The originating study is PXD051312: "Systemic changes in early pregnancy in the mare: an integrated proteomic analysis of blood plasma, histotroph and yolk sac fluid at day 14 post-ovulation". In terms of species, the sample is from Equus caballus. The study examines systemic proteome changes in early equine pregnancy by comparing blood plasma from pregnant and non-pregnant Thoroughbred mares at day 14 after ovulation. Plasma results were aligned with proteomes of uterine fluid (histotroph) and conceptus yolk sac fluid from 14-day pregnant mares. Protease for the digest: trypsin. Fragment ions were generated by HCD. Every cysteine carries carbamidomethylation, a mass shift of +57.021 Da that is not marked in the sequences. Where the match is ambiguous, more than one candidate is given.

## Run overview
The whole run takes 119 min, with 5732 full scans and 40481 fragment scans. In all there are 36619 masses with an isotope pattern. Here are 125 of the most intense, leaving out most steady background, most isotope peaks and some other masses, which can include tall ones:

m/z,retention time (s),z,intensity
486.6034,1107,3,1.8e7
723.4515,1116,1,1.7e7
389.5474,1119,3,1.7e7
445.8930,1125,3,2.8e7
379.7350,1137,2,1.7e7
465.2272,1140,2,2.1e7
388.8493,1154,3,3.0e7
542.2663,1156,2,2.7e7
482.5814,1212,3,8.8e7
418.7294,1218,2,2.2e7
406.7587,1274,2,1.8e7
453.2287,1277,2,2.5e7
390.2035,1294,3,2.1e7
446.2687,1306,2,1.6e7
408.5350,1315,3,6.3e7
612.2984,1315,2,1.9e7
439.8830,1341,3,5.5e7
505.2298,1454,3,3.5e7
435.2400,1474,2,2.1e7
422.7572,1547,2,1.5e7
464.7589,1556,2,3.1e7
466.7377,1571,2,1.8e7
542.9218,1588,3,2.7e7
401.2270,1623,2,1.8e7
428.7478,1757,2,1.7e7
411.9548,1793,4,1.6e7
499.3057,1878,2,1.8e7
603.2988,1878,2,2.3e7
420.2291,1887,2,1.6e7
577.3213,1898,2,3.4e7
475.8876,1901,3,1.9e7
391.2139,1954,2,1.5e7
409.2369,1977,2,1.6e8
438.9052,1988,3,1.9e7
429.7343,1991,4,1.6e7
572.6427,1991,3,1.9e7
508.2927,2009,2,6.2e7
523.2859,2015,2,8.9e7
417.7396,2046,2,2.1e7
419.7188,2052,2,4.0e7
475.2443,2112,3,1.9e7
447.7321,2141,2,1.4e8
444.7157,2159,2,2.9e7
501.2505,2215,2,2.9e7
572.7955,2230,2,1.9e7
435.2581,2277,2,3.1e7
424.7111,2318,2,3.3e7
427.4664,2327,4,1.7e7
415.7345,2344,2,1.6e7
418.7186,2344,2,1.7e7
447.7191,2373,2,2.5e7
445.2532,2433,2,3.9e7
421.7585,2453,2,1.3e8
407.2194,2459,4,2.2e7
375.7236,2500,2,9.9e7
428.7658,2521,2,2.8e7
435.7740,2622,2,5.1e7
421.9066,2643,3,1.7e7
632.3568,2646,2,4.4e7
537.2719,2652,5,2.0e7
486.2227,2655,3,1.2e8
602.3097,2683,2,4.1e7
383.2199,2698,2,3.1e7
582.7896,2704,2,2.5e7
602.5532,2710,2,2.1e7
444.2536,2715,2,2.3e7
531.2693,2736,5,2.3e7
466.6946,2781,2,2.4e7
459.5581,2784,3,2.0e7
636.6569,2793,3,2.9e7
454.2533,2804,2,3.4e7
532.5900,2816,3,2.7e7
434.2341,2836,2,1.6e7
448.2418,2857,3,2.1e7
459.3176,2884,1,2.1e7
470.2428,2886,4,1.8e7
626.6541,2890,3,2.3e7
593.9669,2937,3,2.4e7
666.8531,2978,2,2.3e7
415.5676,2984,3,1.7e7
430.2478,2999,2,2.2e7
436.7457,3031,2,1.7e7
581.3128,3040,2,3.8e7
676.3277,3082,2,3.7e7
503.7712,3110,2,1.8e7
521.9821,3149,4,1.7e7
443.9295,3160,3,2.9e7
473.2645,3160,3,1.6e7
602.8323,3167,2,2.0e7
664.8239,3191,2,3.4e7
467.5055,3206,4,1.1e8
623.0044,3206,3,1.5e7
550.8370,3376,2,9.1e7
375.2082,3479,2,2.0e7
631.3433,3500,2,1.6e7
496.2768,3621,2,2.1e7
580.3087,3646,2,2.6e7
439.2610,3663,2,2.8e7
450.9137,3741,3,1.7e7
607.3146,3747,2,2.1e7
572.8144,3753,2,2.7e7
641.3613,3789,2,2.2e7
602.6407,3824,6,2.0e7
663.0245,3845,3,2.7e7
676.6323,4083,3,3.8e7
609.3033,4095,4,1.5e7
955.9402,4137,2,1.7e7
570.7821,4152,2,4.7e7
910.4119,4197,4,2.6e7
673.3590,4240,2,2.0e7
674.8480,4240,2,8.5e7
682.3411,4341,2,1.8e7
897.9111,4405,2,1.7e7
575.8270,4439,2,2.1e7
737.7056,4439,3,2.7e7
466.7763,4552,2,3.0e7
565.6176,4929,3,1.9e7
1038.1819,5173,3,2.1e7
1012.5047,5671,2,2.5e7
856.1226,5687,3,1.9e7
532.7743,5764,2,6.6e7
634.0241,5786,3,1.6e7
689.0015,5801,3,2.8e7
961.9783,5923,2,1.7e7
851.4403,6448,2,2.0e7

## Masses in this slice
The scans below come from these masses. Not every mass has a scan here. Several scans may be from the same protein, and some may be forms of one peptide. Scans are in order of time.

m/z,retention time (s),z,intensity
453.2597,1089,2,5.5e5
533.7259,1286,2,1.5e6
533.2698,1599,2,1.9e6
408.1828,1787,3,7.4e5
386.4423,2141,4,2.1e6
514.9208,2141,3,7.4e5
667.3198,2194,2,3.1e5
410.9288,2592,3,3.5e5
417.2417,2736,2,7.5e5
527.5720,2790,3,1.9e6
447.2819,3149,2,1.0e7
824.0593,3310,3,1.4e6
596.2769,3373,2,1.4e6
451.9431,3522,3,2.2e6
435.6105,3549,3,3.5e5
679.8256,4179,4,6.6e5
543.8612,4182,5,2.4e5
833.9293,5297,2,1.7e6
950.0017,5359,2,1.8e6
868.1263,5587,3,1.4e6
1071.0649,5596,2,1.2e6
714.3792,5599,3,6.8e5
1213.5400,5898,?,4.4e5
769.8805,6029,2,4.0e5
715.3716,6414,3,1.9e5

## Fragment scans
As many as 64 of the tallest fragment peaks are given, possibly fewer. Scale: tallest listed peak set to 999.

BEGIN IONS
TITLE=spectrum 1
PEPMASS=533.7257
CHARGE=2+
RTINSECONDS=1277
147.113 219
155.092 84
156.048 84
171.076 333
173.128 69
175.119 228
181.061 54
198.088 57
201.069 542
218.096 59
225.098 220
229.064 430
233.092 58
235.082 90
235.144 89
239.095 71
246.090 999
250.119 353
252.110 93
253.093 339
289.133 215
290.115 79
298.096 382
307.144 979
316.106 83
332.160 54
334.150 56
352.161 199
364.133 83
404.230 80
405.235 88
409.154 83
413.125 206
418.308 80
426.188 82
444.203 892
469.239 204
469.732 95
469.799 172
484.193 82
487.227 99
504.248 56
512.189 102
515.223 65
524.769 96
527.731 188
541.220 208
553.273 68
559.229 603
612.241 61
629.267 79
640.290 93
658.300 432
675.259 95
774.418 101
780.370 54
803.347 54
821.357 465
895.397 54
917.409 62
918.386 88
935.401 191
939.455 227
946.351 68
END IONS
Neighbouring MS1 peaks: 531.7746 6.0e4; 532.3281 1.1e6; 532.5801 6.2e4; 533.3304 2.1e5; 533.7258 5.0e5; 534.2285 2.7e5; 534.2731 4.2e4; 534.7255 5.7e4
Assignment: MNYVDHCK
Match confidence: very strong, 99%
Fragment annotation:
| m/z | ion |
|---|---|
| 147.113 | y1 |
| 218.096 | a2 |
| 225.098 | internal DH-CO |
| 229.064 | b2-NH3 |
| 246.090 | b2 |
| 253.093 | internal DH |
| 289.133 | y2-H2O |
| 290.115 | y2-NH3 |
| 298.096 | internal HC |
| 307.144 | y2 |
| 352.161 | internal VDH |
| 409.154 | b3 |
| 413.125 | internal DHC |
| 444.203 | y3 |
| 512.189 | internal VDHC |
| 515.223 | internal YVDH |
| 541.220 | y4-H2O |
| 559.229 | y4 |
| 640.290 | y5-H2O |
| 658.300 | y5 |
| 803.347 | y6-H2O |
| 821.357 | y6 |
| 935.401 | y7 |

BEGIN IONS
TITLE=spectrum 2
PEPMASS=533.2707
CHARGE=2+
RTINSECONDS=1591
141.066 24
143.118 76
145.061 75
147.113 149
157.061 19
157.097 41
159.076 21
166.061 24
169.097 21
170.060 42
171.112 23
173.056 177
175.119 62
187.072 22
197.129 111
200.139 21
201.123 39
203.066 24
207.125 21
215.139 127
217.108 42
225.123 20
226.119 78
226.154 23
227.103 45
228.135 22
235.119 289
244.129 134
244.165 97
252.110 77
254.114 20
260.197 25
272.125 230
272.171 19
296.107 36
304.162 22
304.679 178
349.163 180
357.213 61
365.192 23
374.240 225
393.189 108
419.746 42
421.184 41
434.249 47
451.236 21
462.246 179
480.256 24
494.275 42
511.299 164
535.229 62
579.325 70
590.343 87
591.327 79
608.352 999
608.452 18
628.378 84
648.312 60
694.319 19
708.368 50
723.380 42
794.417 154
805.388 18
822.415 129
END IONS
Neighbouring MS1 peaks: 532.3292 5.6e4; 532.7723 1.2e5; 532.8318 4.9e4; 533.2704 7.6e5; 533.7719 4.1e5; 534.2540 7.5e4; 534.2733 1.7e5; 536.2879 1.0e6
Assignment: DGVADPHNLK
Match confidence: very strong, 99%
Fragment annotation:
| m/z | ion |
|---|---|
| 143.118 | internal VA-CO |
| 145.061 | a2 |
| 147.113 | y1 |
| 157.097 | internal GV |
| 159.076 | internal AD-CO |
| 171.112 | internal VA |
| 173.056 | b2 |
| 187.072 | internal AD |
| 200.139 | internal NL-CO |
| 207.125 | internal PH-CO |
| 228.135 | internal NL |
| 235.119 | internal PH |
| 244.129 | a3 |
| 252.110 | internal HN |
| 254.114 | b3-H2O |
| 260.197 | y2 |
| 272.125 | b3 |
| 304.679 | y5(2+) |
| 349.163 | internal PHN |
| 357.213 | y3-NH3 |
| 365.192 | internal HNL |
| 374.240 | y3 |
| 421.184 | internal ADPH |
| 462.246 | internal PHNL |
| 494.275 | y4-NH3 |
| 511.299 | y4 |
| 591.327 | y5-NH3 |
| 608.352 | y5 |
| 723.380 | y6 |
| 794.417 | y7 |

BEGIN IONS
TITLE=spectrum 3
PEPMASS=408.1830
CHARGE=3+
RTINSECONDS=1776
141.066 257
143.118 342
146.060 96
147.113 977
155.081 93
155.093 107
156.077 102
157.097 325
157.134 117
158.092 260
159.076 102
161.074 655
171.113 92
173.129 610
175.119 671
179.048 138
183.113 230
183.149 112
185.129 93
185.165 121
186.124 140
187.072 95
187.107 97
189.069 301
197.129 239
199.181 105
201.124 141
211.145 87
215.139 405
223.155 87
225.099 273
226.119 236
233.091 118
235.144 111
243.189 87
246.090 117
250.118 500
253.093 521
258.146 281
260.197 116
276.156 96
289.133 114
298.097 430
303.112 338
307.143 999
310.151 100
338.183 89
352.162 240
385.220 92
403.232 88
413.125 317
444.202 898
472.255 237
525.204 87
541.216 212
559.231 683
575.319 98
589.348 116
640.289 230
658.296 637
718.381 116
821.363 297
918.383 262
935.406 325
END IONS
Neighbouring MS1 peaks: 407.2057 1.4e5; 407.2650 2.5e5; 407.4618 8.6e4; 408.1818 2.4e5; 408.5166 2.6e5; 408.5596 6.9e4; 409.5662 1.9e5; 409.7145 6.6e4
Against scan 1, this peptide measures about 156.09 Da heavier. Recurring here: scan 1's y1, y2, y3, y4, y5, y6 and y7.
Assignment: VGMNYVDHCK
Match confidence: very strong, 99%
Fragment annotation:
| m/z | ion |
|---|---|
| 147.113 | y1 |
| 157.097 | b2 |
| 289.133 | y2-H2O |
| 303.112 | internal GMN |
| 307.143 | y2 |
| 352.162 | internal VDH |
| 413.125 | internal DHC |
| 444.202 | y3 |
| 541.216 | y4-H2O |
| 559.231 | y4 |
| 640.289 | y5-H2O |
| 658.296 | y5 |
| 821.363 | y6 |
| 918.383 | y7-NH3 |
| 935.406 | y7 |

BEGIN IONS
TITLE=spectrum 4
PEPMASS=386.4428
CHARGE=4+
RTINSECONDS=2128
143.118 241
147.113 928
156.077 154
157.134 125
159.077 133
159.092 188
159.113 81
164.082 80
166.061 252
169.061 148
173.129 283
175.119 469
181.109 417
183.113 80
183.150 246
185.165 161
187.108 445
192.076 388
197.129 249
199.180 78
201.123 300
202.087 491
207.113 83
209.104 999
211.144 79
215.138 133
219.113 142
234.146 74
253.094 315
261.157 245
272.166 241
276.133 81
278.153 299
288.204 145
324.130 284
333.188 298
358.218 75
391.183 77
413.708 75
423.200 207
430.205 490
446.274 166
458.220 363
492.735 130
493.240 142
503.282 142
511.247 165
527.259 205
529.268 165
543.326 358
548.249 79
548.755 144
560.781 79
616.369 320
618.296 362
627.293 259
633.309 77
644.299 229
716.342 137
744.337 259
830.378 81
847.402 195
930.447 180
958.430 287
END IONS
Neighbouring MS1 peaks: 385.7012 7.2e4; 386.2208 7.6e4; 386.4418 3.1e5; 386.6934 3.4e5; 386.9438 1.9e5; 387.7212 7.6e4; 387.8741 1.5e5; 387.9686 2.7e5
Assignment: VAHDVSARDWQMK
Match confidence: very strong, 99%
Fragment annotation:
| m/z | ion |
|---|---|
| 143.118 | a2 |
| 147.113 | y1 |
| 159.092 | W immonium |
| 278.153 | y2 |
| 423.200 | b4 |
| 458.220 | y11(3+) |
| 511.247 | y8(2+) |
| 560.781 | y9(2+) |
| 618.296 | y10(2+) |
| 633.309 | b11(2+) |

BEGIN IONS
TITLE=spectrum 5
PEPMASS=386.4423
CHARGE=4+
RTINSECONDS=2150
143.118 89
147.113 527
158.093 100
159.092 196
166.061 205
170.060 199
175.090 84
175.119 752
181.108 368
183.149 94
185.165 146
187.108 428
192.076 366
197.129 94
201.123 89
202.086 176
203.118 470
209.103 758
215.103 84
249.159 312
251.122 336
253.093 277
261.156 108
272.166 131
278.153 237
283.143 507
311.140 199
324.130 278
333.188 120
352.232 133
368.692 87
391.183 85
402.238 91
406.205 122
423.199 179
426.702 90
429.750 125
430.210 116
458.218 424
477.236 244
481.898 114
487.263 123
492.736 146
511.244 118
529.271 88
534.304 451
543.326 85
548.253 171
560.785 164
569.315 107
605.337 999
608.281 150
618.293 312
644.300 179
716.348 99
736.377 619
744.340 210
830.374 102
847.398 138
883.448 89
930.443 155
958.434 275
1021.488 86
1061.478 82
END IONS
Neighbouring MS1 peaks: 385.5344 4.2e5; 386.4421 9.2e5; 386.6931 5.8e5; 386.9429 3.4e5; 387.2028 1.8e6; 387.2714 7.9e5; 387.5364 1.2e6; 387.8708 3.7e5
Same precursor as scan 4 and at about the same time. Shared peaks include scan 4's b4, y1, y2, y8(2+), y9(2+), y10(2+) and y11(3+).
Assignment: VAHDVSARDWQMK
Match confidence: very strong, 99%
Fragment annotation:
| m/z | ion |
|---|---|
| 143.118 | a2 |
| 147.113 | y1 |
| 159.092 | W immonium |
| 278.153 | y2 |
| 423.199 | b4 |
| 458.218 | y11(3+) |
| 481.898 | y12(3+) |
| 511.244 | y8(2+) |
| 560.785 | y9(2+) |
| 618.293 | y10(2+) |
| 1021.488 | y8 |

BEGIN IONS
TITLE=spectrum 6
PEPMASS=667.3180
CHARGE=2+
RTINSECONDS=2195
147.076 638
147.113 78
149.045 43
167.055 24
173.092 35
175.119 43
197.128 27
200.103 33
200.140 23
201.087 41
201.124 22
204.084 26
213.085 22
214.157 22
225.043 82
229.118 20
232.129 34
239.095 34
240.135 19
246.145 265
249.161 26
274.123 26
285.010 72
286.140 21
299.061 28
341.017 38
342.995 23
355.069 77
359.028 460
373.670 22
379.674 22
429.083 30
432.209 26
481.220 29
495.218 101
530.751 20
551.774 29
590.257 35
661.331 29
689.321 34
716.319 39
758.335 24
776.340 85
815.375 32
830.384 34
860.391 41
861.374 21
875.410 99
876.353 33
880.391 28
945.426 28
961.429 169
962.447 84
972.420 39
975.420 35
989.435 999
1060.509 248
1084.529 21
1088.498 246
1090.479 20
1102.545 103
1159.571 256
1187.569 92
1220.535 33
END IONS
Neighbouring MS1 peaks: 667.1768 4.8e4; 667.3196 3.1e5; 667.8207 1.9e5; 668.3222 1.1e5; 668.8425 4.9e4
Assignment: ICCRVNGEVVQ
Match confidence: very strong, 99%
Fragment annotation:
| m/z | ion |
|---|---|
| 147.076 | y1 |
| 229.118 | y2-NH3 |
| 246.145 | y2 |
| 274.123 | b2 |
| 286.140 | internal GEV |
| 495.218 | b8(2+) |
| 590.257 | b4 |
| 661.331 | a5 |
| 689.321 | b5 |
| 860.391 | b7 |
| 961.429 | a8 |
| 972.420 | b8-NH3 |
| 989.435 | b8 |
| 1060.509 | y9 |
| 1088.498 | b9 |
| 1159.571 | a10 |
| 1187.569 | b10 |
| 1220.535 | y10 |

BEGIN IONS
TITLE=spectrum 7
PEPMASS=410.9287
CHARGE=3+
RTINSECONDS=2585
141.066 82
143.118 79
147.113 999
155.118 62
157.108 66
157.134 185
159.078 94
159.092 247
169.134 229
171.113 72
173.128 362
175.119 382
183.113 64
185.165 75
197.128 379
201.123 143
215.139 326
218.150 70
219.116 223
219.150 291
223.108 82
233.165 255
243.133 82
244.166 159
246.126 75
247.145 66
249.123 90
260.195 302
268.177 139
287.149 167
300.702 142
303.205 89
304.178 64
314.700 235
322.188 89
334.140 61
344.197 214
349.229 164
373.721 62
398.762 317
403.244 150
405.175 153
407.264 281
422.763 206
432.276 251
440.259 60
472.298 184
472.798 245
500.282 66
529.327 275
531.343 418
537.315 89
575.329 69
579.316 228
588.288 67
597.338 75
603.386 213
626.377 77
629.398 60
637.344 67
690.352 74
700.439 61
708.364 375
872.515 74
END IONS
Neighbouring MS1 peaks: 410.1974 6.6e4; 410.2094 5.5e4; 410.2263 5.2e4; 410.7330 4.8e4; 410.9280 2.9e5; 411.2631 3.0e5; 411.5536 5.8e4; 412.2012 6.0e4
Assignment: VFRKPPVFLK
Match confidence: very strong, 99%
Fragment annotation:
| m/z | ion |
|---|---|
| 147.113 | y1 |
| 219.150 | a2 |
| 247.145 | b2 |
| 260.195 | y2 |
| 314.700 | b5(2+) |
| 344.197 | internal PVF |
| 403.244 | b3 |
| 407.264 | y3 |
| 529.327 | internal FRKP |
| 531.343 | b4 |
| 603.386 | y5 |
| 700.439 | y6 |

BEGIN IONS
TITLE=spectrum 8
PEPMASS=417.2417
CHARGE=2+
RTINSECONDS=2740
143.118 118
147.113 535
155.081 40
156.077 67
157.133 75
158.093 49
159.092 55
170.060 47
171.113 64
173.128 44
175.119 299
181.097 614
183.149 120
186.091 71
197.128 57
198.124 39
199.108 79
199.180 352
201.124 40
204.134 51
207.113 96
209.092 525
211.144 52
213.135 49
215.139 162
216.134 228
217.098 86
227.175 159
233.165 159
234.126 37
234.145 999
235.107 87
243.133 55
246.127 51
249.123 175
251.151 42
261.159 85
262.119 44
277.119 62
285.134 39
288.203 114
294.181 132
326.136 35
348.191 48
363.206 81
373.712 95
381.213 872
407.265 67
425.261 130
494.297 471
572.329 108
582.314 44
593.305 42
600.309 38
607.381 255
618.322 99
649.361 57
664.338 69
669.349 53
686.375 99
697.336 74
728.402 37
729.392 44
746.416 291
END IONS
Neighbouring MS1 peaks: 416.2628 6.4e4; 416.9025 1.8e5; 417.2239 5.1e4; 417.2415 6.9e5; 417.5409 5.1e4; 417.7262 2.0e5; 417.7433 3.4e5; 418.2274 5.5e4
Assignment: EPIIFSK
Match confidence: strong, 90%
Fragment annotation:
| m/z | ion |
|---|---|
| 147.113 | y1 |
| 183.149 | internal PI-CO |
| 199.108 | a2 |
| 199.180 | internal II-CO |
| 207.113 | internal FS-CO |
| 209.092 | b2-H2O |
| 211.144 | internal PI |
| 216.134 | y2-H2O |
| 217.098 | internal FS-H2O |
| 227.175 | internal II |
| 233.165 | internal IF-CO |
| 234.145 | y2 |
| 235.107 | internal FS |
| 261.159 | internal IF |
| 348.191 | internal IFS |
| 363.206 | y3-H2O |
| 381.213 | y3 |
| 494.297 | y4 |
| 607.381 | y5 |

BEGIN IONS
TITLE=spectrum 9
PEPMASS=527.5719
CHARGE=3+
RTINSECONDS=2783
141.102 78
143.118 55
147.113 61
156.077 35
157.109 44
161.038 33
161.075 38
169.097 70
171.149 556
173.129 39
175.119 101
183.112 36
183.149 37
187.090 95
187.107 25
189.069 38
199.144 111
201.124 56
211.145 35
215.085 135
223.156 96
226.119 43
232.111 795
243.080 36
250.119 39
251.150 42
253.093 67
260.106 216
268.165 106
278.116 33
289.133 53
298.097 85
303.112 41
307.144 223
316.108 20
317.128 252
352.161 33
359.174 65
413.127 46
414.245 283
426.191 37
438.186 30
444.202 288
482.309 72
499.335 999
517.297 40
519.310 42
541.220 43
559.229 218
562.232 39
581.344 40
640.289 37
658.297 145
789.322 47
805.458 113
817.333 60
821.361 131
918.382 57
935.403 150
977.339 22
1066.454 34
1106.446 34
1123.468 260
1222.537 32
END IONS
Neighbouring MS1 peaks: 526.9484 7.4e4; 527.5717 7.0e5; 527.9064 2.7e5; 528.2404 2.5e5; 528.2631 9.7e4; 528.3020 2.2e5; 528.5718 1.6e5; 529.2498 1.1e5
Relative to scan 3, this peptide measures about 358.17 Da heavier. The peaks in common include scan 3's y1, y2, y3, y4, y5, y6 and y7.
Assignment: VVCVGMNYVDHCK
Match confidence: very strong, 99%
Fragment annotation:
| m/z | ion |
|---|---|
| 147.113 | y1 |
| 171.149 | a2 |
| 199.144 | b2 |
| 289.133 | y2-H2O |
| 303.112 | internal GMN |
| 307.144 | y2 |
| 317.128 | internal CVG |
| 352.161 | internal VDH |
| 359.174 | b3 |
| 413.127 | internal DHC |
| 426.191 | y3-H2O |
| 444.202 | y3 |
| 541.220 | y4-H2O |
| 559.229 | y4 |
| 562.232 | y9(2+) |
| 640.289 | y5-H2O |
| 658.297 | y5 |
| 821.361 | y6 |
| 918.382 | y7-NH3 |
| 935.403 | y7 |
| 1106.446 | y9-NH3 |
| 1123.468 | y9 |
| 1222.537 | y10 |

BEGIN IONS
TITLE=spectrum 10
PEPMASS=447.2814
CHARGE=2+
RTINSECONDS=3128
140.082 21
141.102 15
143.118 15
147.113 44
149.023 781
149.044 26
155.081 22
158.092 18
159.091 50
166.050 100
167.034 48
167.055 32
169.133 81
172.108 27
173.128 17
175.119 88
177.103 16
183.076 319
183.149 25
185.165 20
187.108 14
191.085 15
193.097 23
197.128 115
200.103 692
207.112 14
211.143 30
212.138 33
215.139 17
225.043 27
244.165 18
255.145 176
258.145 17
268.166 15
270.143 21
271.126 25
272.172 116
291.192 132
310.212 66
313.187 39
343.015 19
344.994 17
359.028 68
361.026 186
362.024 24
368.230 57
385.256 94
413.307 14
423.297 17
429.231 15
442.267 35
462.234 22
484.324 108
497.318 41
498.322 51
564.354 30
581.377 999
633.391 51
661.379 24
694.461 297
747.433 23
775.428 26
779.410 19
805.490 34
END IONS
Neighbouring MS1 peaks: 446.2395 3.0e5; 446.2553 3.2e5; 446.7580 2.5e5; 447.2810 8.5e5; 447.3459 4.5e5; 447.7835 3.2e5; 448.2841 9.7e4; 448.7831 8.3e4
Assignment: AQLPVLPR
Match confidence: very strong, 99%
Fragment annotation:
| m/z | ion |
|---|---|
| 158.092 | y1-NH3 |
| 169.133 | internal PV-CO |
| 172.108 | a2 |
| 175.119 | y1 |
| 183.076 | b2-NH3 |
| 183.149 | internal LP-CO |
| 197.128 | internal PV |
| 200.103 | b2 |
| 211.143 | internal LP |
| 255.145 | y2-NH3 |
| 272.172 | y2 |
| 291.192 | y5(2+) |
| 310.212 | internal LPV |
| 313.187 | b3 |
| 368.230 | y3-NH3 |
| 385.256 | y3 |
| 423.297 | internal LPVL |
| 484.324 | y4 |
| 564.354 | y5-NH3 |
| 581.377 | y5 |
| 694.461 | y6 |
| 805.490 | y7-NH3 |

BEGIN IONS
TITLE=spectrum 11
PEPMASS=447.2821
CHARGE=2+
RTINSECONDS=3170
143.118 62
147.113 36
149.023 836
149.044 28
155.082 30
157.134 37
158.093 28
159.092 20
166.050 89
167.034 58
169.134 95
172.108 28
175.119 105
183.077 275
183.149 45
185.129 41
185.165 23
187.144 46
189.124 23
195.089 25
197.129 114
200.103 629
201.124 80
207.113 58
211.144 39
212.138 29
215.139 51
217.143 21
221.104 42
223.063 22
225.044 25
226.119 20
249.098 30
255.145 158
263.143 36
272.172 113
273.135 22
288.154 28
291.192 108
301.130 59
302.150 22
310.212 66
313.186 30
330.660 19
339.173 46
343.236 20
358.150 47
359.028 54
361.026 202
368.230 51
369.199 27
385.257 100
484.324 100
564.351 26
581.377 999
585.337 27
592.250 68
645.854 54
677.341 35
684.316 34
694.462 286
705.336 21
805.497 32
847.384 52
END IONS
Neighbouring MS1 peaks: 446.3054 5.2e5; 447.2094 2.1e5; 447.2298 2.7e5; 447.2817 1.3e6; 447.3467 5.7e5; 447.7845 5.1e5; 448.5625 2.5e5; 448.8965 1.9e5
Same precursor as scan 10. Shared peaks include scan 10's b3, y1, y2, y3, y4, y5, y5(2+) and y6.
Assignment: AQLPVLPR
Match confidence: very strong, 99%
Fragment annotation:
| m/z | ion |
|---|---|
| 158.093 | y1-NH3 |
| 169.134 | internal PV-CO |
| 172.108 | a2 |
| 175.119 | y1 |
| 183.077 | b2-NH3 |
| 183.149 | internal LP-CO |
| 197.129 | internal PV |
| 200.103 | b2 |
| 211.144 | internal LP |
| 255.145 | y2-NH3 |
| 272.172 | y2 |
| 291.192 | y5(2+) |
| 310.212 | internal LPV |
| 313.186 | b3 |
| 368.230 | y3-NH3 |
| 385.257 | y3 |
| 484.324 | y4 |
| 564.351 | y5-NH3 |
| 581.377 | y5 |
| 694.462 | y6 |
| 805.497 | y7-NH3 |

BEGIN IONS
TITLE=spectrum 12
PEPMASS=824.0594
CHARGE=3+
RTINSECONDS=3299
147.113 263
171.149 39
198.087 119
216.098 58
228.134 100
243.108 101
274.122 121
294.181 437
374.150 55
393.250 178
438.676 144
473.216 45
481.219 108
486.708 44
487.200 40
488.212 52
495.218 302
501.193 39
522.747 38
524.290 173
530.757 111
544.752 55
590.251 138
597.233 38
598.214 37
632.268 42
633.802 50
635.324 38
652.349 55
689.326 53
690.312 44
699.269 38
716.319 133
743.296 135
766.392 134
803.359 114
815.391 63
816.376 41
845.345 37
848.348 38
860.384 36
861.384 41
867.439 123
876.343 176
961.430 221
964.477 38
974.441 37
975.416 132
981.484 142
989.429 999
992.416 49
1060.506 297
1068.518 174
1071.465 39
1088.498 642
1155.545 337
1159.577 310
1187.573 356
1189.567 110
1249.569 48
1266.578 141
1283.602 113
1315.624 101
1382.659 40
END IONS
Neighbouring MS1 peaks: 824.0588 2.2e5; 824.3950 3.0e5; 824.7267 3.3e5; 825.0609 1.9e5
Against scan 6, this peptide measures about 1136.53 Da heavier. Shared peaks include that scan's b2, b4, b5, b7, b8, b8(2+), b9 and b10. Moved by the same mass: that scan's y1 to 1283.602 (y11 here).
Assignment: ICCRVNGEVVQSSNTNQMVFK
Match confidence: very strong, 99%
Fragment annotation:
| m/z | ion |
|---|---|
| 147.113 | y1 |
| 198.087 | internal QS-H2O |
| 216.098 | internal QS |
| 228.134 | internal VQ |
| 243.108 | internal NQ |
| 274.122 | b2 |
| 294.181 | y2 |
| 374.150 | internal NQM |
| 393.250 | y3 |
| 473.216 | internal NQMV |
| 486.708 | b8-NH3(2+) |
| 495.218 | b8(2+) |
| 524.290 | y4 |
| 544.752 | b9(2+) |
| 590.251 | b4 |
| 635.324 | y5-NH3 |
| 652.349 | y5 |
| 689.326 | b5 |
| 766.392 | y6 |
| 803.359 | b6 |
| 860.384 | b7 |
| 867.439 | y7 |
| 961.430 | a8 |
| 981.484 | y8 |
| 989.429 | b8 |
| 1060.506 | a9 |
| 1068.518 | y9 |
| 1071.465 | b9-NH3 |
| 1088.498 | b9 |
| 1155.545 | y10 |
| 1159.577 | a10 |
| 1187.573 | b10 |
| 1266.578 | y11-NH3 |
| 1283.602 | y11 |
| 1315.624 | b11 |

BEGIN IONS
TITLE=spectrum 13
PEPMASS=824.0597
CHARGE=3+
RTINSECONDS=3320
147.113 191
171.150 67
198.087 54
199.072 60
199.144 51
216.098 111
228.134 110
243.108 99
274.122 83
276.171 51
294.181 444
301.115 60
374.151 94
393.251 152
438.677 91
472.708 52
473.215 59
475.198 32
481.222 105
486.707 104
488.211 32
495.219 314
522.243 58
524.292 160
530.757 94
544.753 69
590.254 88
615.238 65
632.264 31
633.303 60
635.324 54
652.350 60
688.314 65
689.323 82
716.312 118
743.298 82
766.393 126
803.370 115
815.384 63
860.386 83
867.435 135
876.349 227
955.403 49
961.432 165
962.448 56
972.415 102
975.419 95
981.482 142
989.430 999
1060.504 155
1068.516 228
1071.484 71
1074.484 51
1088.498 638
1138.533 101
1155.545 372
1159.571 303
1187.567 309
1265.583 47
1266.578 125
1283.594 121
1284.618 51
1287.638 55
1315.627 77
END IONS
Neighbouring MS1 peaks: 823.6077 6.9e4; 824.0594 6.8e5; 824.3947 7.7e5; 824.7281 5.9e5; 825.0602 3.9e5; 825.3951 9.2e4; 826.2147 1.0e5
Same precursor as scan 12 and at about the same time. The peaks in common include that scan's y3, y4, y5, y6, y7, y8, y9 and y10.
Assignment: ICCRVNGEVVQSSNTNQMVFK
Match confidence: very strong, 99%
Fragment annotation:
| m/z | ion |
|---|---|
| 147.113 | y1 |
| 171.150 | internal VV-CO |
| 198.087 | internal QS-H2O |
| 199.144 | internal VV |
| 216.098 | internal QS |
| 228.134 | internal VQ |
| 243.108 | internal NQ |
| 274.122 | b2 |
| 276.171 | y2-H2O |
| 294.181 | y2 |
| 301.115 | internal NGE |
| 374.151 | internal NQM |
| 393.251 | y3 |
| 473.215 | internal NQMV |
| 475.198 | internal TNQM |
| 486.707 | b8-NH3(2+) |
| 495.219 | b8(2+) |
| 524.292 | y4 |
| 544.753 | b9(2+) |
| 590.254 | b4 |
| 633.303 | y11-H2O(2+) |
| 635.324 | y5-NH3 |
| 652.350 | y5 |
| 689.323 | b5 |
| 766.393 | y6 |
| 803.370 | b6 |
| 860.386 | b7 |
| 867.435 | y7 |
| 961.432 | a8 |
| 981.482 | y8 |
| 989.430 | b8 |
| 1060.504 | a9 |
| 1068.516 | y9 |
| 1088.498 | b9 |
| 1155.545 | y10 |
| 1159.571 | a10 |
| 1187.567 | b10 |
| 1266.578 | y11-NH3 |
| 1287.638 | a11 |
| 1315.627 | b11 |

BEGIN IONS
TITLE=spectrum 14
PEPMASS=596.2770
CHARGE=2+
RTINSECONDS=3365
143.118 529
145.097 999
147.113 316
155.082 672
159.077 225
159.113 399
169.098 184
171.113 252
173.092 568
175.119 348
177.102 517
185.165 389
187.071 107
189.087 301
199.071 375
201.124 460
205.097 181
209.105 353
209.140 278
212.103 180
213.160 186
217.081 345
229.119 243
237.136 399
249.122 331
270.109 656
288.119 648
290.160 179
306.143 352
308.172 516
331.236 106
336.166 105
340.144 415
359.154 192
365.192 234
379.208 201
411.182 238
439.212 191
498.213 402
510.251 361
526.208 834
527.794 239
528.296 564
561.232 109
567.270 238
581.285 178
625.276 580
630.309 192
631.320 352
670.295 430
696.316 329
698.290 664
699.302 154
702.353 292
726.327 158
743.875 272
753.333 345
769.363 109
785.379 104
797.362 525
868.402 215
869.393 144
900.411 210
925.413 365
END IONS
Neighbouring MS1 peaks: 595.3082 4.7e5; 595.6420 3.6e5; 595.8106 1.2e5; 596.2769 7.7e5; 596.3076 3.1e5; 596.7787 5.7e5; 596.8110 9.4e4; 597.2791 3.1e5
Assignment: ATDAMAHVAGFT
Match confidence: very strong, 99%
Fragment annotation:
| m/z | ion |
|---|---|
| 145.097 | a2 |
| 155.082 | b2-H2O |
| 173.092 | b2 |
| 249.122 | y2-H2O |
| 270.109 | b3-H2O |
| 288.119 | b3 |
| 306.143 | y3-H2O |
| 308.172 | internal AHV |
| 340.144 | internal MAH |
| 359.154 | b4 |
| 365.192 | internal HVAG |
| 379.208 | internal AHVA |
| 411.182 | internal AMAH |
| 439.212 | internal MAHV |
| 561.232 | b6 |
| 631.320 | y6 |
| 670.295 | a7 |
| 698.290 | b7 |
| 702.353 | y7 |
| 769.363 | a8 |
| 797.362 | b8 |
| 868.402 | b9 |
| 925.413 | b10 |

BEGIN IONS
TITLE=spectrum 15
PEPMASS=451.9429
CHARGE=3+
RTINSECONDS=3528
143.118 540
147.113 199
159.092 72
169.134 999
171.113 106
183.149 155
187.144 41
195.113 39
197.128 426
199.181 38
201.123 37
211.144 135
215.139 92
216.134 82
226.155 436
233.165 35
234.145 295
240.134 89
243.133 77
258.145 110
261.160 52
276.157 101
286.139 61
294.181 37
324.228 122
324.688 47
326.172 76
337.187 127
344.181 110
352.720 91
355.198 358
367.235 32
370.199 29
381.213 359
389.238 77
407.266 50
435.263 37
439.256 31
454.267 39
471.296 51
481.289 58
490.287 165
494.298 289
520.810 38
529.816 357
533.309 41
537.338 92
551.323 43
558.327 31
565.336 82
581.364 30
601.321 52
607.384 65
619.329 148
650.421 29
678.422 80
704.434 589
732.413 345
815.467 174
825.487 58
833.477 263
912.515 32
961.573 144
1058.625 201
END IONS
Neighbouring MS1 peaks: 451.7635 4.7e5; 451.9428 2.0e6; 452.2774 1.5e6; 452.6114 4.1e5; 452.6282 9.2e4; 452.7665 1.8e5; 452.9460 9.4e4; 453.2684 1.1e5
Compared with scan 8, the neutral mass is about 520.34 Da heavier. Shared peaks include scan 8's y1, y2, y3, y4 and y5.
Assignment: VPVPKEPIIFSK
Match confidence: very strong, 99%
Fragment annotation:
| m/z | ion |
|---|---|
| 147.113 | y1 |
| 169.134 | a2 |
| 183.149 | internal PI-CO |
| 197.128 | b2 |
| 211.144 | internal PI |
| 216.134 | y2-H2O |
| 226.155 | internal PK |
| 233.165 | internal IF-CO |
| 234.145 | y2 |
| 240.134 | internal KE-H2O |
| 258.145 | internal KE |
| 261.160 | internal IF |
| 294.181 | internal PVP |
| 324.228 | internal PII |
| 337.187 | internal PKE-H2O |
| 352.720 | y6(2+) |
| 355.198 | internal PKE |
| 381.213 | y3 |
| 454.267 | internal VPKE |
| 471.296 | internal PIIF |
| 481.289 | y8(2+) |
| 494.298 | y4 |
| 520.810 | y9-H2O(2+) |
| 529.816 | y9(2+) |
| 551.323 | internal PVPKE |
| 558.327 | internal PIIFS |
| 565.336 | internal PKEPI |
| 607.384 | y5 |
| 678.422 | internal PKEPII |
| 704.434 | y6 |
| 815.467 | y7-H2O |
| 833.477 | y7 |
| 961.573 | y8 |
| 1058.625 | y9 |

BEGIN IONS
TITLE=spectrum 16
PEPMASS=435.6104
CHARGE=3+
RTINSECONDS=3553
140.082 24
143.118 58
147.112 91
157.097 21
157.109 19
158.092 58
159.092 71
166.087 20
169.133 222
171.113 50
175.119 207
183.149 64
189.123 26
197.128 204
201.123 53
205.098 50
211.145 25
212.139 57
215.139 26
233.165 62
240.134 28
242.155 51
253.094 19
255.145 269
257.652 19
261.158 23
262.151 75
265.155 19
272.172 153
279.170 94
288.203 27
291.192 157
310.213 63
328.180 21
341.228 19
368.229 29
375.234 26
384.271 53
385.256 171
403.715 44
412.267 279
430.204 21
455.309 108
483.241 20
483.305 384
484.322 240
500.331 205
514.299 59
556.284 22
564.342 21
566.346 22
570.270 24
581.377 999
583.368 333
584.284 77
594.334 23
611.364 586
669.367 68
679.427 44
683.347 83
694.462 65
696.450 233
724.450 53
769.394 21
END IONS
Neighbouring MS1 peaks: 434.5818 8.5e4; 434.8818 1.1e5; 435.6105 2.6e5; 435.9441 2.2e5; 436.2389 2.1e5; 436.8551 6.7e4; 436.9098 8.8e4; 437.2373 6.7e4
Relative to scan 11, this peptide measures about 411.26 Da heavier. The peaks in common include scan 11's y1, y2, y3, y4, y5, y5(2+) and y6. Shifted by that mass: scan 11's b2 to 611.364 (b6 here), b3 to 724.450 (b7 here).
Assignment: RALAAQLPVLPR
Match confidence: very strong, 99%
Fragment annotation:
| m/z | ion |
|---|---|
| 157.109 | y1-H2O |
| 158.092 | y1-NH3 |
| 169.133 | internal PV-CO |
| 175.119 | y1 |
| 183.149 | internal LP-CO |
| 197.128 | internal PV |
| 211.145 | internal LP |
| 242.155 | b5(2+) |
| 255.145 | y2-NH3 |
| 272.172 | y2 |
| 291.192 | y5(2+) |
| 310.213 | internal LPV |
| 341.228 | b3 |
| 368.229 | y3-NH3 |
| 384.271 | a4 |
| 385.256 | y3 |
| 412.267 | b4 |
| 455.309 | a5 |
| 483.305 | b5 |
| 484.322 | y4 |
| 566.346 | y11-NH3(2+) |
| 581.377 | y5 |
| 583.368 | a6 |
| 594.334 | b6-NH3 |
| 611.364 | b6 |
| 694.462 | y6 |
| 696.450 | a7 |
| 724.450 | b7 |

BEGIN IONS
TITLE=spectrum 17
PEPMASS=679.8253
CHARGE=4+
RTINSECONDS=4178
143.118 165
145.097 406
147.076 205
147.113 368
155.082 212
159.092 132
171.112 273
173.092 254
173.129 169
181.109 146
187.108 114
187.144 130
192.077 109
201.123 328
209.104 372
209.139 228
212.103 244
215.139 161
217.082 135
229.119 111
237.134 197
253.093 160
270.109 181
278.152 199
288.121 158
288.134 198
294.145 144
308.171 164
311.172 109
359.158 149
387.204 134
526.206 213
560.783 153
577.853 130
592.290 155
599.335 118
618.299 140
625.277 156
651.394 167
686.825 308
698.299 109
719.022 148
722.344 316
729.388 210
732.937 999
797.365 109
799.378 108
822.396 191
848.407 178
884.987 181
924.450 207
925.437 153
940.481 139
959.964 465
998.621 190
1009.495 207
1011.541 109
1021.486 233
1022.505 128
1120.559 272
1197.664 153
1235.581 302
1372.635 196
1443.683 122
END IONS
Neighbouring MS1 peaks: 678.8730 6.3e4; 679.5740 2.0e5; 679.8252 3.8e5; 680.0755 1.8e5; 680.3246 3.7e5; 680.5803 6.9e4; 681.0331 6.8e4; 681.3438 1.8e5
Assignment: ATDAMAHVAGFTVAHDVSARDWQMK selected as M+1
Match confidence: very strong, 99%
Fragment annotation:
| m/z | ion |
|---|---|
| 143.118 | internal VA-CO |
| 145.097 | a2 |
| 147.113 | y1 |
| 155.082 | b2-H2O |
| 159.092 | W immonium |
| 171.112 | internal VA |
| 173.092 | b2 |
| 173.129 | internal TV-CO |
| 181.109 | internal AH-CO |
| 187.108 | internal VS |
| 201.123 | internal TV |
| 209.104 | internal AH |
| 209.139 | internal HV-CO |
| 217.082 | internal TD |
| 237.134 | internal HV |
| 253.093 | internal HD |
| 270.109 | b3-H2O |
| 278.152 | y2 |
| 288.121 | b3 |
| 288.134 | y4-NH3(2+) |
| 308.171 | internal AHV |
| 359.158 | b4 |
| 560.783 | y9(2+) |
| 592.290 | y4 |
| 618.299 | y10(2+) |
| 686.825 | y11(2+) |
| 698.299 | b7 |
| 719.022 | y19(3+) |
| 722.344 | y12(2+) |
| 797.365 | b8 |
| 822.396 | y14(2+) |
| 848.407 | y23(3+) |
| 924.450 | y16(2+) |
| 925.437 | b10 |
| 959.964 | y17(2+) |
| 1009.495 | y18(2+) |
| 1021.486 | y8 |
| 1120.559 | y9 |
| 1235.581 | y10 |
| 1372.635 | y11 |
| 1443.683 | y12 |

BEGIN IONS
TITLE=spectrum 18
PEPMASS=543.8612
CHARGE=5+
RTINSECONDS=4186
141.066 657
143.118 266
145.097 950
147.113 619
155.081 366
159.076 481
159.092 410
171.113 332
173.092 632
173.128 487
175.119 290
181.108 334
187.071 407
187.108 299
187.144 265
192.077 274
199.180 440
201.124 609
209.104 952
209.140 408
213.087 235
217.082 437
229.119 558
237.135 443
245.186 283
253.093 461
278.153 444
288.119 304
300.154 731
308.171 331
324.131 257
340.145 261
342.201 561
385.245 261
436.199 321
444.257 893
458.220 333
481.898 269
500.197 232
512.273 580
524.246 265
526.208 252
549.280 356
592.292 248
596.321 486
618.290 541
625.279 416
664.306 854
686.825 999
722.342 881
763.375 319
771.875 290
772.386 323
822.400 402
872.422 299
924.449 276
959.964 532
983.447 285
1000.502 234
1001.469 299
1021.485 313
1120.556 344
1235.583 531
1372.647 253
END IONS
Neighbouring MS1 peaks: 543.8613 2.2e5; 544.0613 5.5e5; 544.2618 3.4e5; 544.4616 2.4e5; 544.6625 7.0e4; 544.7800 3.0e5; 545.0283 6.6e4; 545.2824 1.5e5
Relative to scan 4, this peptide measures about 1172.53 Da heavier. The peaks in common include that scan's y1, y2, y10(2+) and y11(3+).
Assignment: ATDAMAHVAGFTVAHDVSARDWQMK
Match confidence: very strong, 99%
Fragment annotation:
| m/z | ion |
|---|---|
| 145.097 | a2 |
| 147.113 | y1 |
| 155.081 | b2-H2O |
| 159.092 | W immonium |
| 173.092 | b2 |
| 278.153 | y2 |
| 288.119 | b3 |
| 308.171 | internal AHV |
| 324.131 | internal AHD |
| 340.145 | internal MAH |
| 458.220 | y11(3+) |
| 481.898 | y12(3+) |
| 592.292 | y4 |
| 618.290 | y10(2+) |
| 686.825 | y11(2+) |
| 722.342 | y12(2+) |
| 771.875 | y13(2+) |
| 822.400 | y14(2+) |
| 924.449 | y16(2+) |
| 959.964 | y17(2+) |
| 1000.502 | y18-H2O(2+) |
| 1021.485 | y8 |
| 1120.556 | y9 |
| 1235.583 | y10 |
| 1372.647 | y11 |

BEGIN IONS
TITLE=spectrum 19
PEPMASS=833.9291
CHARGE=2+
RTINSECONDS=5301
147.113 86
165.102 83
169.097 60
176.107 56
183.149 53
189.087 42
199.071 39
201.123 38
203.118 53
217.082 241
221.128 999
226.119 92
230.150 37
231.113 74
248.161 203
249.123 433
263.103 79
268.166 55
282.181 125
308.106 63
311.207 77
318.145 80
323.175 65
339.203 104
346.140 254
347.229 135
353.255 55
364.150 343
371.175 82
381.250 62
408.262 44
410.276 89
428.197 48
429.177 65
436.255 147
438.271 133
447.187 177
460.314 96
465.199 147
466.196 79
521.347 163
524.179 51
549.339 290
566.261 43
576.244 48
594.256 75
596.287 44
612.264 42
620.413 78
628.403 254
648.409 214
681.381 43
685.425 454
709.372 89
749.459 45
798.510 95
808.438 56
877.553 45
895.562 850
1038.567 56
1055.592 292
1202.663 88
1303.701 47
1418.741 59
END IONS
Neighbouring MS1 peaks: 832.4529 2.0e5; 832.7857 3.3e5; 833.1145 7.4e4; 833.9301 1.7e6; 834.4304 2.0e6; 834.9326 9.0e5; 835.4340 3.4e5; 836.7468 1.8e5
Assignment: TFDTFCPLGPALVTK
Match confidence: very strong, 99%
Fragment annotation:
| m/z | ion |
|---|---|
| 147.113 | y1 |
| 169.097 | internal PA |
| 189.087 | internal DT-CO |
| 199.071 | internal DT-H2O |
| 201.123 | internal VT |
| 217.082 | internal DT |
| 221.128 | a2 |
| 226.119 | internal GPA |
| 230.150 | y2-H2O |
| 231.113 | b2-H2O |
| 248.161 | y2 |
| 249.123 | b2 |
| 263.103 | internal FD |
| 268.166 | internal PLG |
| 282.181 | internal PAL |
| 308.106 | internal FC |
| 339.203 | internal LGPA |
| 346.140 | b3-H2O |
| 347.229 | y3 |
| 364.150 | b3 |
| 371.175 | internal CPL |
| 381.250 | internal PALV |
| 428.197 | internal CPLG |
| 436.255 | internal PLGPA |
| 447.187 | b4-H2O |
| 460.314 | y4 |
| 465.199 | b4 |
| 524.179 | internal DTFC |
| 549.339 | internal PLGPAL |
| 594.256 | b5-H2O |
| 612.264 | b5 |
| 628.403 | y6 |
| 685.425 | y7 |
| 798.510 | y8 |
| 877.553 | y9-H2O |
| 895.562 | y9 |
| 1038.567 | y10-NH3 |
| 1055.592 | y10 |
| 1202.663 | y11 |
| 1303.701 | y12 |
| 1418.741 | y13 |

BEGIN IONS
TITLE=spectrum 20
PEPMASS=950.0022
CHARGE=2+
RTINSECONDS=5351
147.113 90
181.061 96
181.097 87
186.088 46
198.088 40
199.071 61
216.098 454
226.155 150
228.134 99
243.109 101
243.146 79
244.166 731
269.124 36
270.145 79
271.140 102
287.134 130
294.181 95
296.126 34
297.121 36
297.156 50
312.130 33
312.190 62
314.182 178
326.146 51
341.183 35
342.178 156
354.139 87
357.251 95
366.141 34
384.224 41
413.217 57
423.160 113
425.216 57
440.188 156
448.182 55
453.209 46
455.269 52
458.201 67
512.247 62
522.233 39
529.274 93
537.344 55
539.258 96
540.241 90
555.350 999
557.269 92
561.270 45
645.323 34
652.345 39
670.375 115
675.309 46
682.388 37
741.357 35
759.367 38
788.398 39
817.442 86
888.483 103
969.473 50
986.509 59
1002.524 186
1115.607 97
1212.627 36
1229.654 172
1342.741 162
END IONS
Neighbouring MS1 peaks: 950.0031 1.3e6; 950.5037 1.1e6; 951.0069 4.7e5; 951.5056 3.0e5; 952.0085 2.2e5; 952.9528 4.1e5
Assignment: SQAGGGVINLNAFDPTLPK
Match confidence: very strong, 99%
Fragment annotation:
| m/z | ion |
|---|---|
| 147.113 | y1 |
| 186.088 | internal NA |
| 198.088 | b2-H2O |
| 199.071 | b2-NH3 |
| 216.098 | b2 |
| 226.155 | y2-H2O |
| 228.134 | internal IN |
| 243.109 | internal AGGG |
| 244.166 | y2 |
| 269.124 | b3-H2O |
| 271.140 | internal GGGV |
| 287.134 | b3 |
| 294.181 | internal PTL-H2O |
| 312.190 | internal PTL |
| 326.146 | b4-H2O |
| 342.178 | internal NLN |
| 357.251 | y3 |
| 384.224 | internal GVIN |
| 413.217 | internal NLNA |
| 440.188 | b6-H2O |
| 448.182 | internal NAFD |
| 458.201 | b6 |
| 529.274 | a7 |
| 537.344 | y5-H2O |
| 539.258 | b7-H2O |
| 540.241 | b7-NH3 |
| 555.350 | y5 |
| 557.269 | b7 |
| 652.345 | b8-H2O |
| 670.375 | y6 |
| 817.442 | y7 |
| 888.483 | y8 |
| 1002.524 | y9 |
| 1115.607 | y10 |
| 1212.627 | y11-NH3 |
| 1229.654 | y11 |
| 1342.741 | y12 |

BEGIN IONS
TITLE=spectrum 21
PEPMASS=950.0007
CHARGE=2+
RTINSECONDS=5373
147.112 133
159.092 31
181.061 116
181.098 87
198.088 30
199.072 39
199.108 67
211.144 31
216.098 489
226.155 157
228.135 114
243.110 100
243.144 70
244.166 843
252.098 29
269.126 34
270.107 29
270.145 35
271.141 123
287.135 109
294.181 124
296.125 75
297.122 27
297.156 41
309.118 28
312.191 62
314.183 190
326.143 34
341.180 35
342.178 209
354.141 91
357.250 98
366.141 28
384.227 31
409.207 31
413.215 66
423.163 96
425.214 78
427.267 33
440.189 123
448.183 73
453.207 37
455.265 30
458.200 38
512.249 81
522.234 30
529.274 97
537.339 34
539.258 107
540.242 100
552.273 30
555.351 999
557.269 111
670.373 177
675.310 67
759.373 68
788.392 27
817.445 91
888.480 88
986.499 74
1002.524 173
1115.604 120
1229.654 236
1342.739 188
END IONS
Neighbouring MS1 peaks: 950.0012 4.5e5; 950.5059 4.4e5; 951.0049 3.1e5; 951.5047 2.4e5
Same precursor as scan 20 and at about the same time. Shared peaks include scan 20's y5, y6, y7, y8, y9, y10, y11 and y12.
Assignment: SQAGGGVINLNAFDPTLPK
Match confidence: very strong, 99%
Fragment annotation:
| m/z | ion |
|---|---|
| 147.112 | y1 |
| 181.098 | internal PT-H2O |
| 198.088 | b2-H2O |
| 199.072 | b2-NH3 |
| 199.108 | internal PT |
| 211.144 | internal LP |
| 216.098 | b2 |
| 226.155 | y2-H2O |
| 228.135 | internal IN |
| 243.110 | internal AGGG |
| 244.166 | y2 |
| 269.126 | b3-H2O |
| 270.107 | b3-NH3 |
| 271.141 | internal GGGV |
| 287.135 | b3 |
| 294.181 | internal PTL-H2O |
| 312.191 | internal PTL |
| 326.143 | b4-H2O |
| 342.178 | internal NLN |
| 357.250 | y3 |
| 384.227 | internal GVIN |
| 413.215 | internal NLNA |
| 440.189 | b6-H2O |
| 448.183 | internal NAFD |
| 458.200 | b6 |
| 529.274 | a7 |
| 537.339 | y5-H2O |
| 539.258 | b7-H2O |
| 540.242 | b7-NH3 |
| 555.351 | y5 |
| 557.269 | b7 |
| 670.373 | y6 |
| 817.445 | y7 |
| 888.480 | y8 |
| 1002.524 | y9 |
| 1115.604 | y10 |
| 1229.654 | y11 |
| 1342.739 | y12 |

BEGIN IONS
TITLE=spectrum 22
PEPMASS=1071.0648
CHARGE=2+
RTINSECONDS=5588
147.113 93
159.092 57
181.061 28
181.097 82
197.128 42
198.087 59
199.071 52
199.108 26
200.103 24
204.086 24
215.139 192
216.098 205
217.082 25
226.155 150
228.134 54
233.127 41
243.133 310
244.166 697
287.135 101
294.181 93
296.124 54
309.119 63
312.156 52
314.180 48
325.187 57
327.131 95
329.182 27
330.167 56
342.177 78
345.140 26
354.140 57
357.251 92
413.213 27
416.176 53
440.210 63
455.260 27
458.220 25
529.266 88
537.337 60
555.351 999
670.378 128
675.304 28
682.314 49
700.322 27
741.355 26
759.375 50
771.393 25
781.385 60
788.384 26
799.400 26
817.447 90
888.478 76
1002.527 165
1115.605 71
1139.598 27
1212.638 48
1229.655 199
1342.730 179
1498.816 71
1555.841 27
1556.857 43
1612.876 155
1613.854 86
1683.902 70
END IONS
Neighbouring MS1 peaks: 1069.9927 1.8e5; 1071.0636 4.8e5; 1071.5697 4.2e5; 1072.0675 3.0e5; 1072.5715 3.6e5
Compared with scan 20, this peptide measures about 242.13 Da heavier. Recurring here: scan 20's y5, y6, y7, y8, y9, y10, y11 and y12. Moved by the same mass: scan 20's b2 to 458.220 (b4 here), b3 to 529.266 (b5 here), b6 to 700.322 (b8 here), b7 to 799.400 (b9 here).
Assignment: LESQAGGGVINLNAFDPTLPK
Match confidence: very strong, 99%
Fragment annotation:
| m/z | ion |
|---|---|
| 147.113 | y1 |
| 181.097 | internal PT-H2O |
| 198.087 | internal SQ-H2O |
| 199.071 | internal ES-H2O |
| 199.108 | internal PT |
| 200.103 | internal QA |
| 215.139 | a2 |
| 216.098 | internal SQ |
| 217.082 | internal ES |
| 226.155 | y2-H2O |
| 228.134 | internal IN |
| 243.133 | b2 |
| 244.166 | y2 |
| 287.135 | internal SQA |
| 312.156 | b3-H2O |
| 327.131 | internal ESQ-H2O |
| 330.167 | b3 |
| 342.177 | internal NLN |
| 345.140 | internal ESQ |
| 357.251 | y3 |
| 413.213 | internal NLNA |
| 416.176 | internal ESQA |
| 440.210 | b4-H2O |
| 455.260 | internal INLN |
| 458.220 | b4 |
| 529.266 | b5 |
| 537.337 | y5-H2O |
| 555.351 | y5 |
| 670.378 | y6 |
| 682.314 | b8-H2O |
| 700.322 | b8 |
| 781.385 | b9-H2O |
| 799.400 | b9 |
| 817.447 | y7 |
| 888.478 | y8 |
| 1002.527 | y9 |
| 1115.605 | y10 |
| 1139.598 | b12 |
| 1212.638 | y11-NH3 |
| 1229.655 | y11 |
| 1342.730 | y12 |
| 1498.816 | y14 |
| 1555.841 | y15 |
| 1556.857 | y15 isotope |
| 1612.876 | y16 |
| 1683.902 | y17 |

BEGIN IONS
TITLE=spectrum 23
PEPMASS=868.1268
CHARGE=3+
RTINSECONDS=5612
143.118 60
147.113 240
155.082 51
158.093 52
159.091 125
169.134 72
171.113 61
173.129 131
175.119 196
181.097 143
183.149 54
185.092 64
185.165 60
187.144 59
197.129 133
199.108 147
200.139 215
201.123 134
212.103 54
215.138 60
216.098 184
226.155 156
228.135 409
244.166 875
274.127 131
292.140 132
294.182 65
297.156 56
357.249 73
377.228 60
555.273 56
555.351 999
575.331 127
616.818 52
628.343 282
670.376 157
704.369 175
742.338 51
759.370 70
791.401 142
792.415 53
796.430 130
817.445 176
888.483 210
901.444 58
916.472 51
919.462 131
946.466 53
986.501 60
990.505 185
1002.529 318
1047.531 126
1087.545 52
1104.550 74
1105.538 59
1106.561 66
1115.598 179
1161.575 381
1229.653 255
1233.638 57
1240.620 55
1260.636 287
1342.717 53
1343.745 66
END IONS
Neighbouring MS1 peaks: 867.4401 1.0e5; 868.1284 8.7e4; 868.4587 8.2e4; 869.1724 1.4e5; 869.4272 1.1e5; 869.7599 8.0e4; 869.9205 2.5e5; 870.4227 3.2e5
Relative to scan 22, this peptide measures about 461.24 Da heavier. Recurring here: that scan's y3, y5, y6, y7, y8, y9, y10 and y11. Moved by the same mass: scan 22's b2 to 704.369 (b7 here), b3 to 791.401 (b8 here), b4 to 919.462 (b9 here), b5 to 990.505 (b10 here), b8 to 1161.575 (b13 here).
Assignment: GPHLGLESQAGGGVINLNAFDPTLPK
Match confidence: very strong, 99%
Fragment annotation:
| m/z | ion |
|---|---|
| 143.118 | internal LG-CO |
| 147.113 | y1 |
| 155.082 | b2 |
| 171.113 | internal LG |
| 181.097 | internal PT-H2O |
| 187.144 | internal TL-CO |
| 197.129 | internal TL-H2O |
| 199.108 | internal PT |
| 200.139 | internal IN-CO |
| 215.138 | internal TL |
| 216.098 | internal SQ |
| 226.155 | y2-H2O |
| 228.135 | internal IN |
| 244.166 | y2 |
| 274.127 | b3-H2O |
| 292.140 | b3 |
| 357.249 | y3 |
| 555.351 | y5 |
| 575.331 | b6 |
| 670.376 | y6 |
| 704.369 | b7 |
| 791.401 | b8 |
| 792.415 | b17-NH3(2+) |
| 817.445 | y7 |
| 888.483 | y8 |
| 901.444 | b9-H2O |
| 919.462 | b9 |
| 990.505 | b10 |
| 1002.529 | y9 |
| 1047.531 | b11 |
| 1104.550 | b12 |
| 1115.598 | y10 |
| 1161.575 | b13 |
| 1229.653 | y11 |
| 1260.636 | b14 |

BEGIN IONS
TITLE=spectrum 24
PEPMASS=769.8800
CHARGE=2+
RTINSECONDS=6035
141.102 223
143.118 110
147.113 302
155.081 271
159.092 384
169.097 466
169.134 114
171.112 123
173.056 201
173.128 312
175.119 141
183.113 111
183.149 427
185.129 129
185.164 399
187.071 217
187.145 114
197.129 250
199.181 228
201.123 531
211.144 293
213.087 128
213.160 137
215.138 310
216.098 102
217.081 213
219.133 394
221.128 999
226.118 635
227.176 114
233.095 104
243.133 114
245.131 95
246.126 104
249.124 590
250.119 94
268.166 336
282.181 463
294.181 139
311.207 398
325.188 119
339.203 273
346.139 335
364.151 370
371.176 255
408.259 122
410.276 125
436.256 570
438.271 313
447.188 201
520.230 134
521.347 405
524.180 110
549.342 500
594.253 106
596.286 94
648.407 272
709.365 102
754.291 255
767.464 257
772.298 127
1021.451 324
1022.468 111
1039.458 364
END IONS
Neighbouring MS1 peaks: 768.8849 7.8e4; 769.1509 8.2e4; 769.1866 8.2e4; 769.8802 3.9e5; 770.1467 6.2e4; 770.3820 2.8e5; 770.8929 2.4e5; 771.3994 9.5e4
Relative to scan 19, the neutral mass is about 128.10 Da lighter. Shared peaks include scan 19's b2 and b3. Moved by the same mass: scan 19's y3 to 219.133 (y2 here), y9 to 767.464 (y8 here).
Assignment: TFDTFCPLGPALVT
Match confidence: strong, 85%
Fragment annotation:
| m/z | ion |
|---|---|
| 201.123 | y2-H2O |
| 219.133 | y2 |
| 221.128 | a2 |
| 226.118 | internal GPA |
| 249.124 | b2 |
| 268.166 | internal PLG |
| 282.181 | internal PAL |
| 339.203 | internal LGPA |
| 346.139 | b3-H2O |
| 364.151 | b3 |
| 371.176 | internal CPL |
| 436.256 | internal PLGPA |
| 447.188 | b4-H2O |
| 524.180 | internal DTFC |
| 549.342 | internal PLGPAL |
| 594.253 | b5-H2O |
| 754.291 | b6-H2O |
| 767.464 | y8 |
| 772.298 | b6 |
| 1021.451 | b9-H2O |
| 1039.458 | b9 |

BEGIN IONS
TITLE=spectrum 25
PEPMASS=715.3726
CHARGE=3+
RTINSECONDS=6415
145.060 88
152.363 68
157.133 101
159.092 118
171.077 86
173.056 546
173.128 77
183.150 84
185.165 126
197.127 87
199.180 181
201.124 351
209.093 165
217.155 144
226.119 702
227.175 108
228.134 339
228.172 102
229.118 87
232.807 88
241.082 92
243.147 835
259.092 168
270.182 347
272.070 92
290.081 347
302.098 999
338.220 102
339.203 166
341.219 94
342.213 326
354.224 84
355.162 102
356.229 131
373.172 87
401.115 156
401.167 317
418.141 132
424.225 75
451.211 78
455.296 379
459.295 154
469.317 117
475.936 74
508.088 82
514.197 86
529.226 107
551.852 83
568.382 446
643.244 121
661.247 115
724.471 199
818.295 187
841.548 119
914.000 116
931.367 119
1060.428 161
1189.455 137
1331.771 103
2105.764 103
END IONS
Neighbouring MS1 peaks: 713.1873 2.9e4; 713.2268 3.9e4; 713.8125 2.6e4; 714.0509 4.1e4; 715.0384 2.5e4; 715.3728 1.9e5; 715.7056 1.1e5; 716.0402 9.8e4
Assignment: GDEVQCEIEELGVIINKVV selected as M+1
Match confidence: very strong, 99%
Fragment annotation:
| m/z | ion |
|---|---|
| 145.060 | a2 |
| 173.056 | b2 |
| 173.128 | y3(2+) |
| 217.155 | y2 |
| 270.182 | internal LGV |
| 302.098 | b3 |
| 341.219 | internal IIN |
| 342.213 | internal NKV |
| 356.229 | internal INK |
| 373.172 | a4 |
| 401.167 | b4 |
| 418.141 | internal QCE |
| 455.296 | internal INKV |
| 459.295 | y4 |
| 529.226 | b5 |
| 818.295 | b7 |
| 841.548 | y8 |
| 931.367 | b8 |
| 1060.428 | b9 |
| 1189.455 | b10 |

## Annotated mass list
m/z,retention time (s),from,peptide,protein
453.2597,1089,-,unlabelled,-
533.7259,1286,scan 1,MNYVDHCK,FAHD2A
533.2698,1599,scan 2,DGVADPHNLK,FAHD2A
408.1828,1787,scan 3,VGMNYVDHCK,FAHD2A
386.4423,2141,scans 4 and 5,VAHDVSARDWQMK,FAHD2A
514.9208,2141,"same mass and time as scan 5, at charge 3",VAHDVSARDWQMK,FAHD2A
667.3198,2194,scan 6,ICCRVNGEVVQ,FAHD2A
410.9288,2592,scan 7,VFRKPPVFLK,FAHD2A
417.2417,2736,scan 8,EPIIFSK,FAHD2A
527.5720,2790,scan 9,VVCVGMNYVDHCK,FAHD2A
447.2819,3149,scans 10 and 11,AQLPVLPR,FAHD2A
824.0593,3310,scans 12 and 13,ICCRVNGEVVQSSNTNQMVFK,FAHD2A
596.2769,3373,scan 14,ATDAMAHVAGFT,FAHD2A
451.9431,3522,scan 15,VPVPKEPIIFSK,FAHD2A
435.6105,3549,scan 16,RALAAQLPVLPR,FAHD2A
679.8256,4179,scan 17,ATDAMAHVAGFTVAHDVSARDWQMK selected as M+1,FAHD2A
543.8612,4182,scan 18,ATDAMAHVAGFTVAHDVSARDWQMK,FAHD2A
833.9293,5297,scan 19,TFDTFCPLGPALVTK,FAHD2A
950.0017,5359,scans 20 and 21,SQAGGGVINLNAFDPTLPK,FAHD2A
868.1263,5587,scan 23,GPHLGLESQAGGGVINLNAFDPTLPK,FAHD2A
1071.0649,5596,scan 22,LESQAGGGVINLNAFDPTLPK,FAHD2A
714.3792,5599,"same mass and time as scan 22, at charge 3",LESQAGGGVINLNAFDPTLPK,FAHD2A
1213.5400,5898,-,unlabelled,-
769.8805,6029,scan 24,TFDTFCPLGPALVT,FAHD2A
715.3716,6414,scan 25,GDEVQCEIEELGVIINKVV selected as M+1,FAHD2A

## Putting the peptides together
- Scans 1, 2, 3, 4, 5, 6, 7, 8, 9, 10, 11, 12, 13, 14, 15, 16, 17, 18, 19, 20, 21, 22, 23, 24 and 25: 20 peptides of Fumarylacetoacetate hydrolase domain containing 2A (FAHD2A, A0A9L0TVF2). These scans cover residues 38-63, 81-92, 107-119, 123-134, 154-178, 189-234, 264-273 and 275-293 of its 293 residues.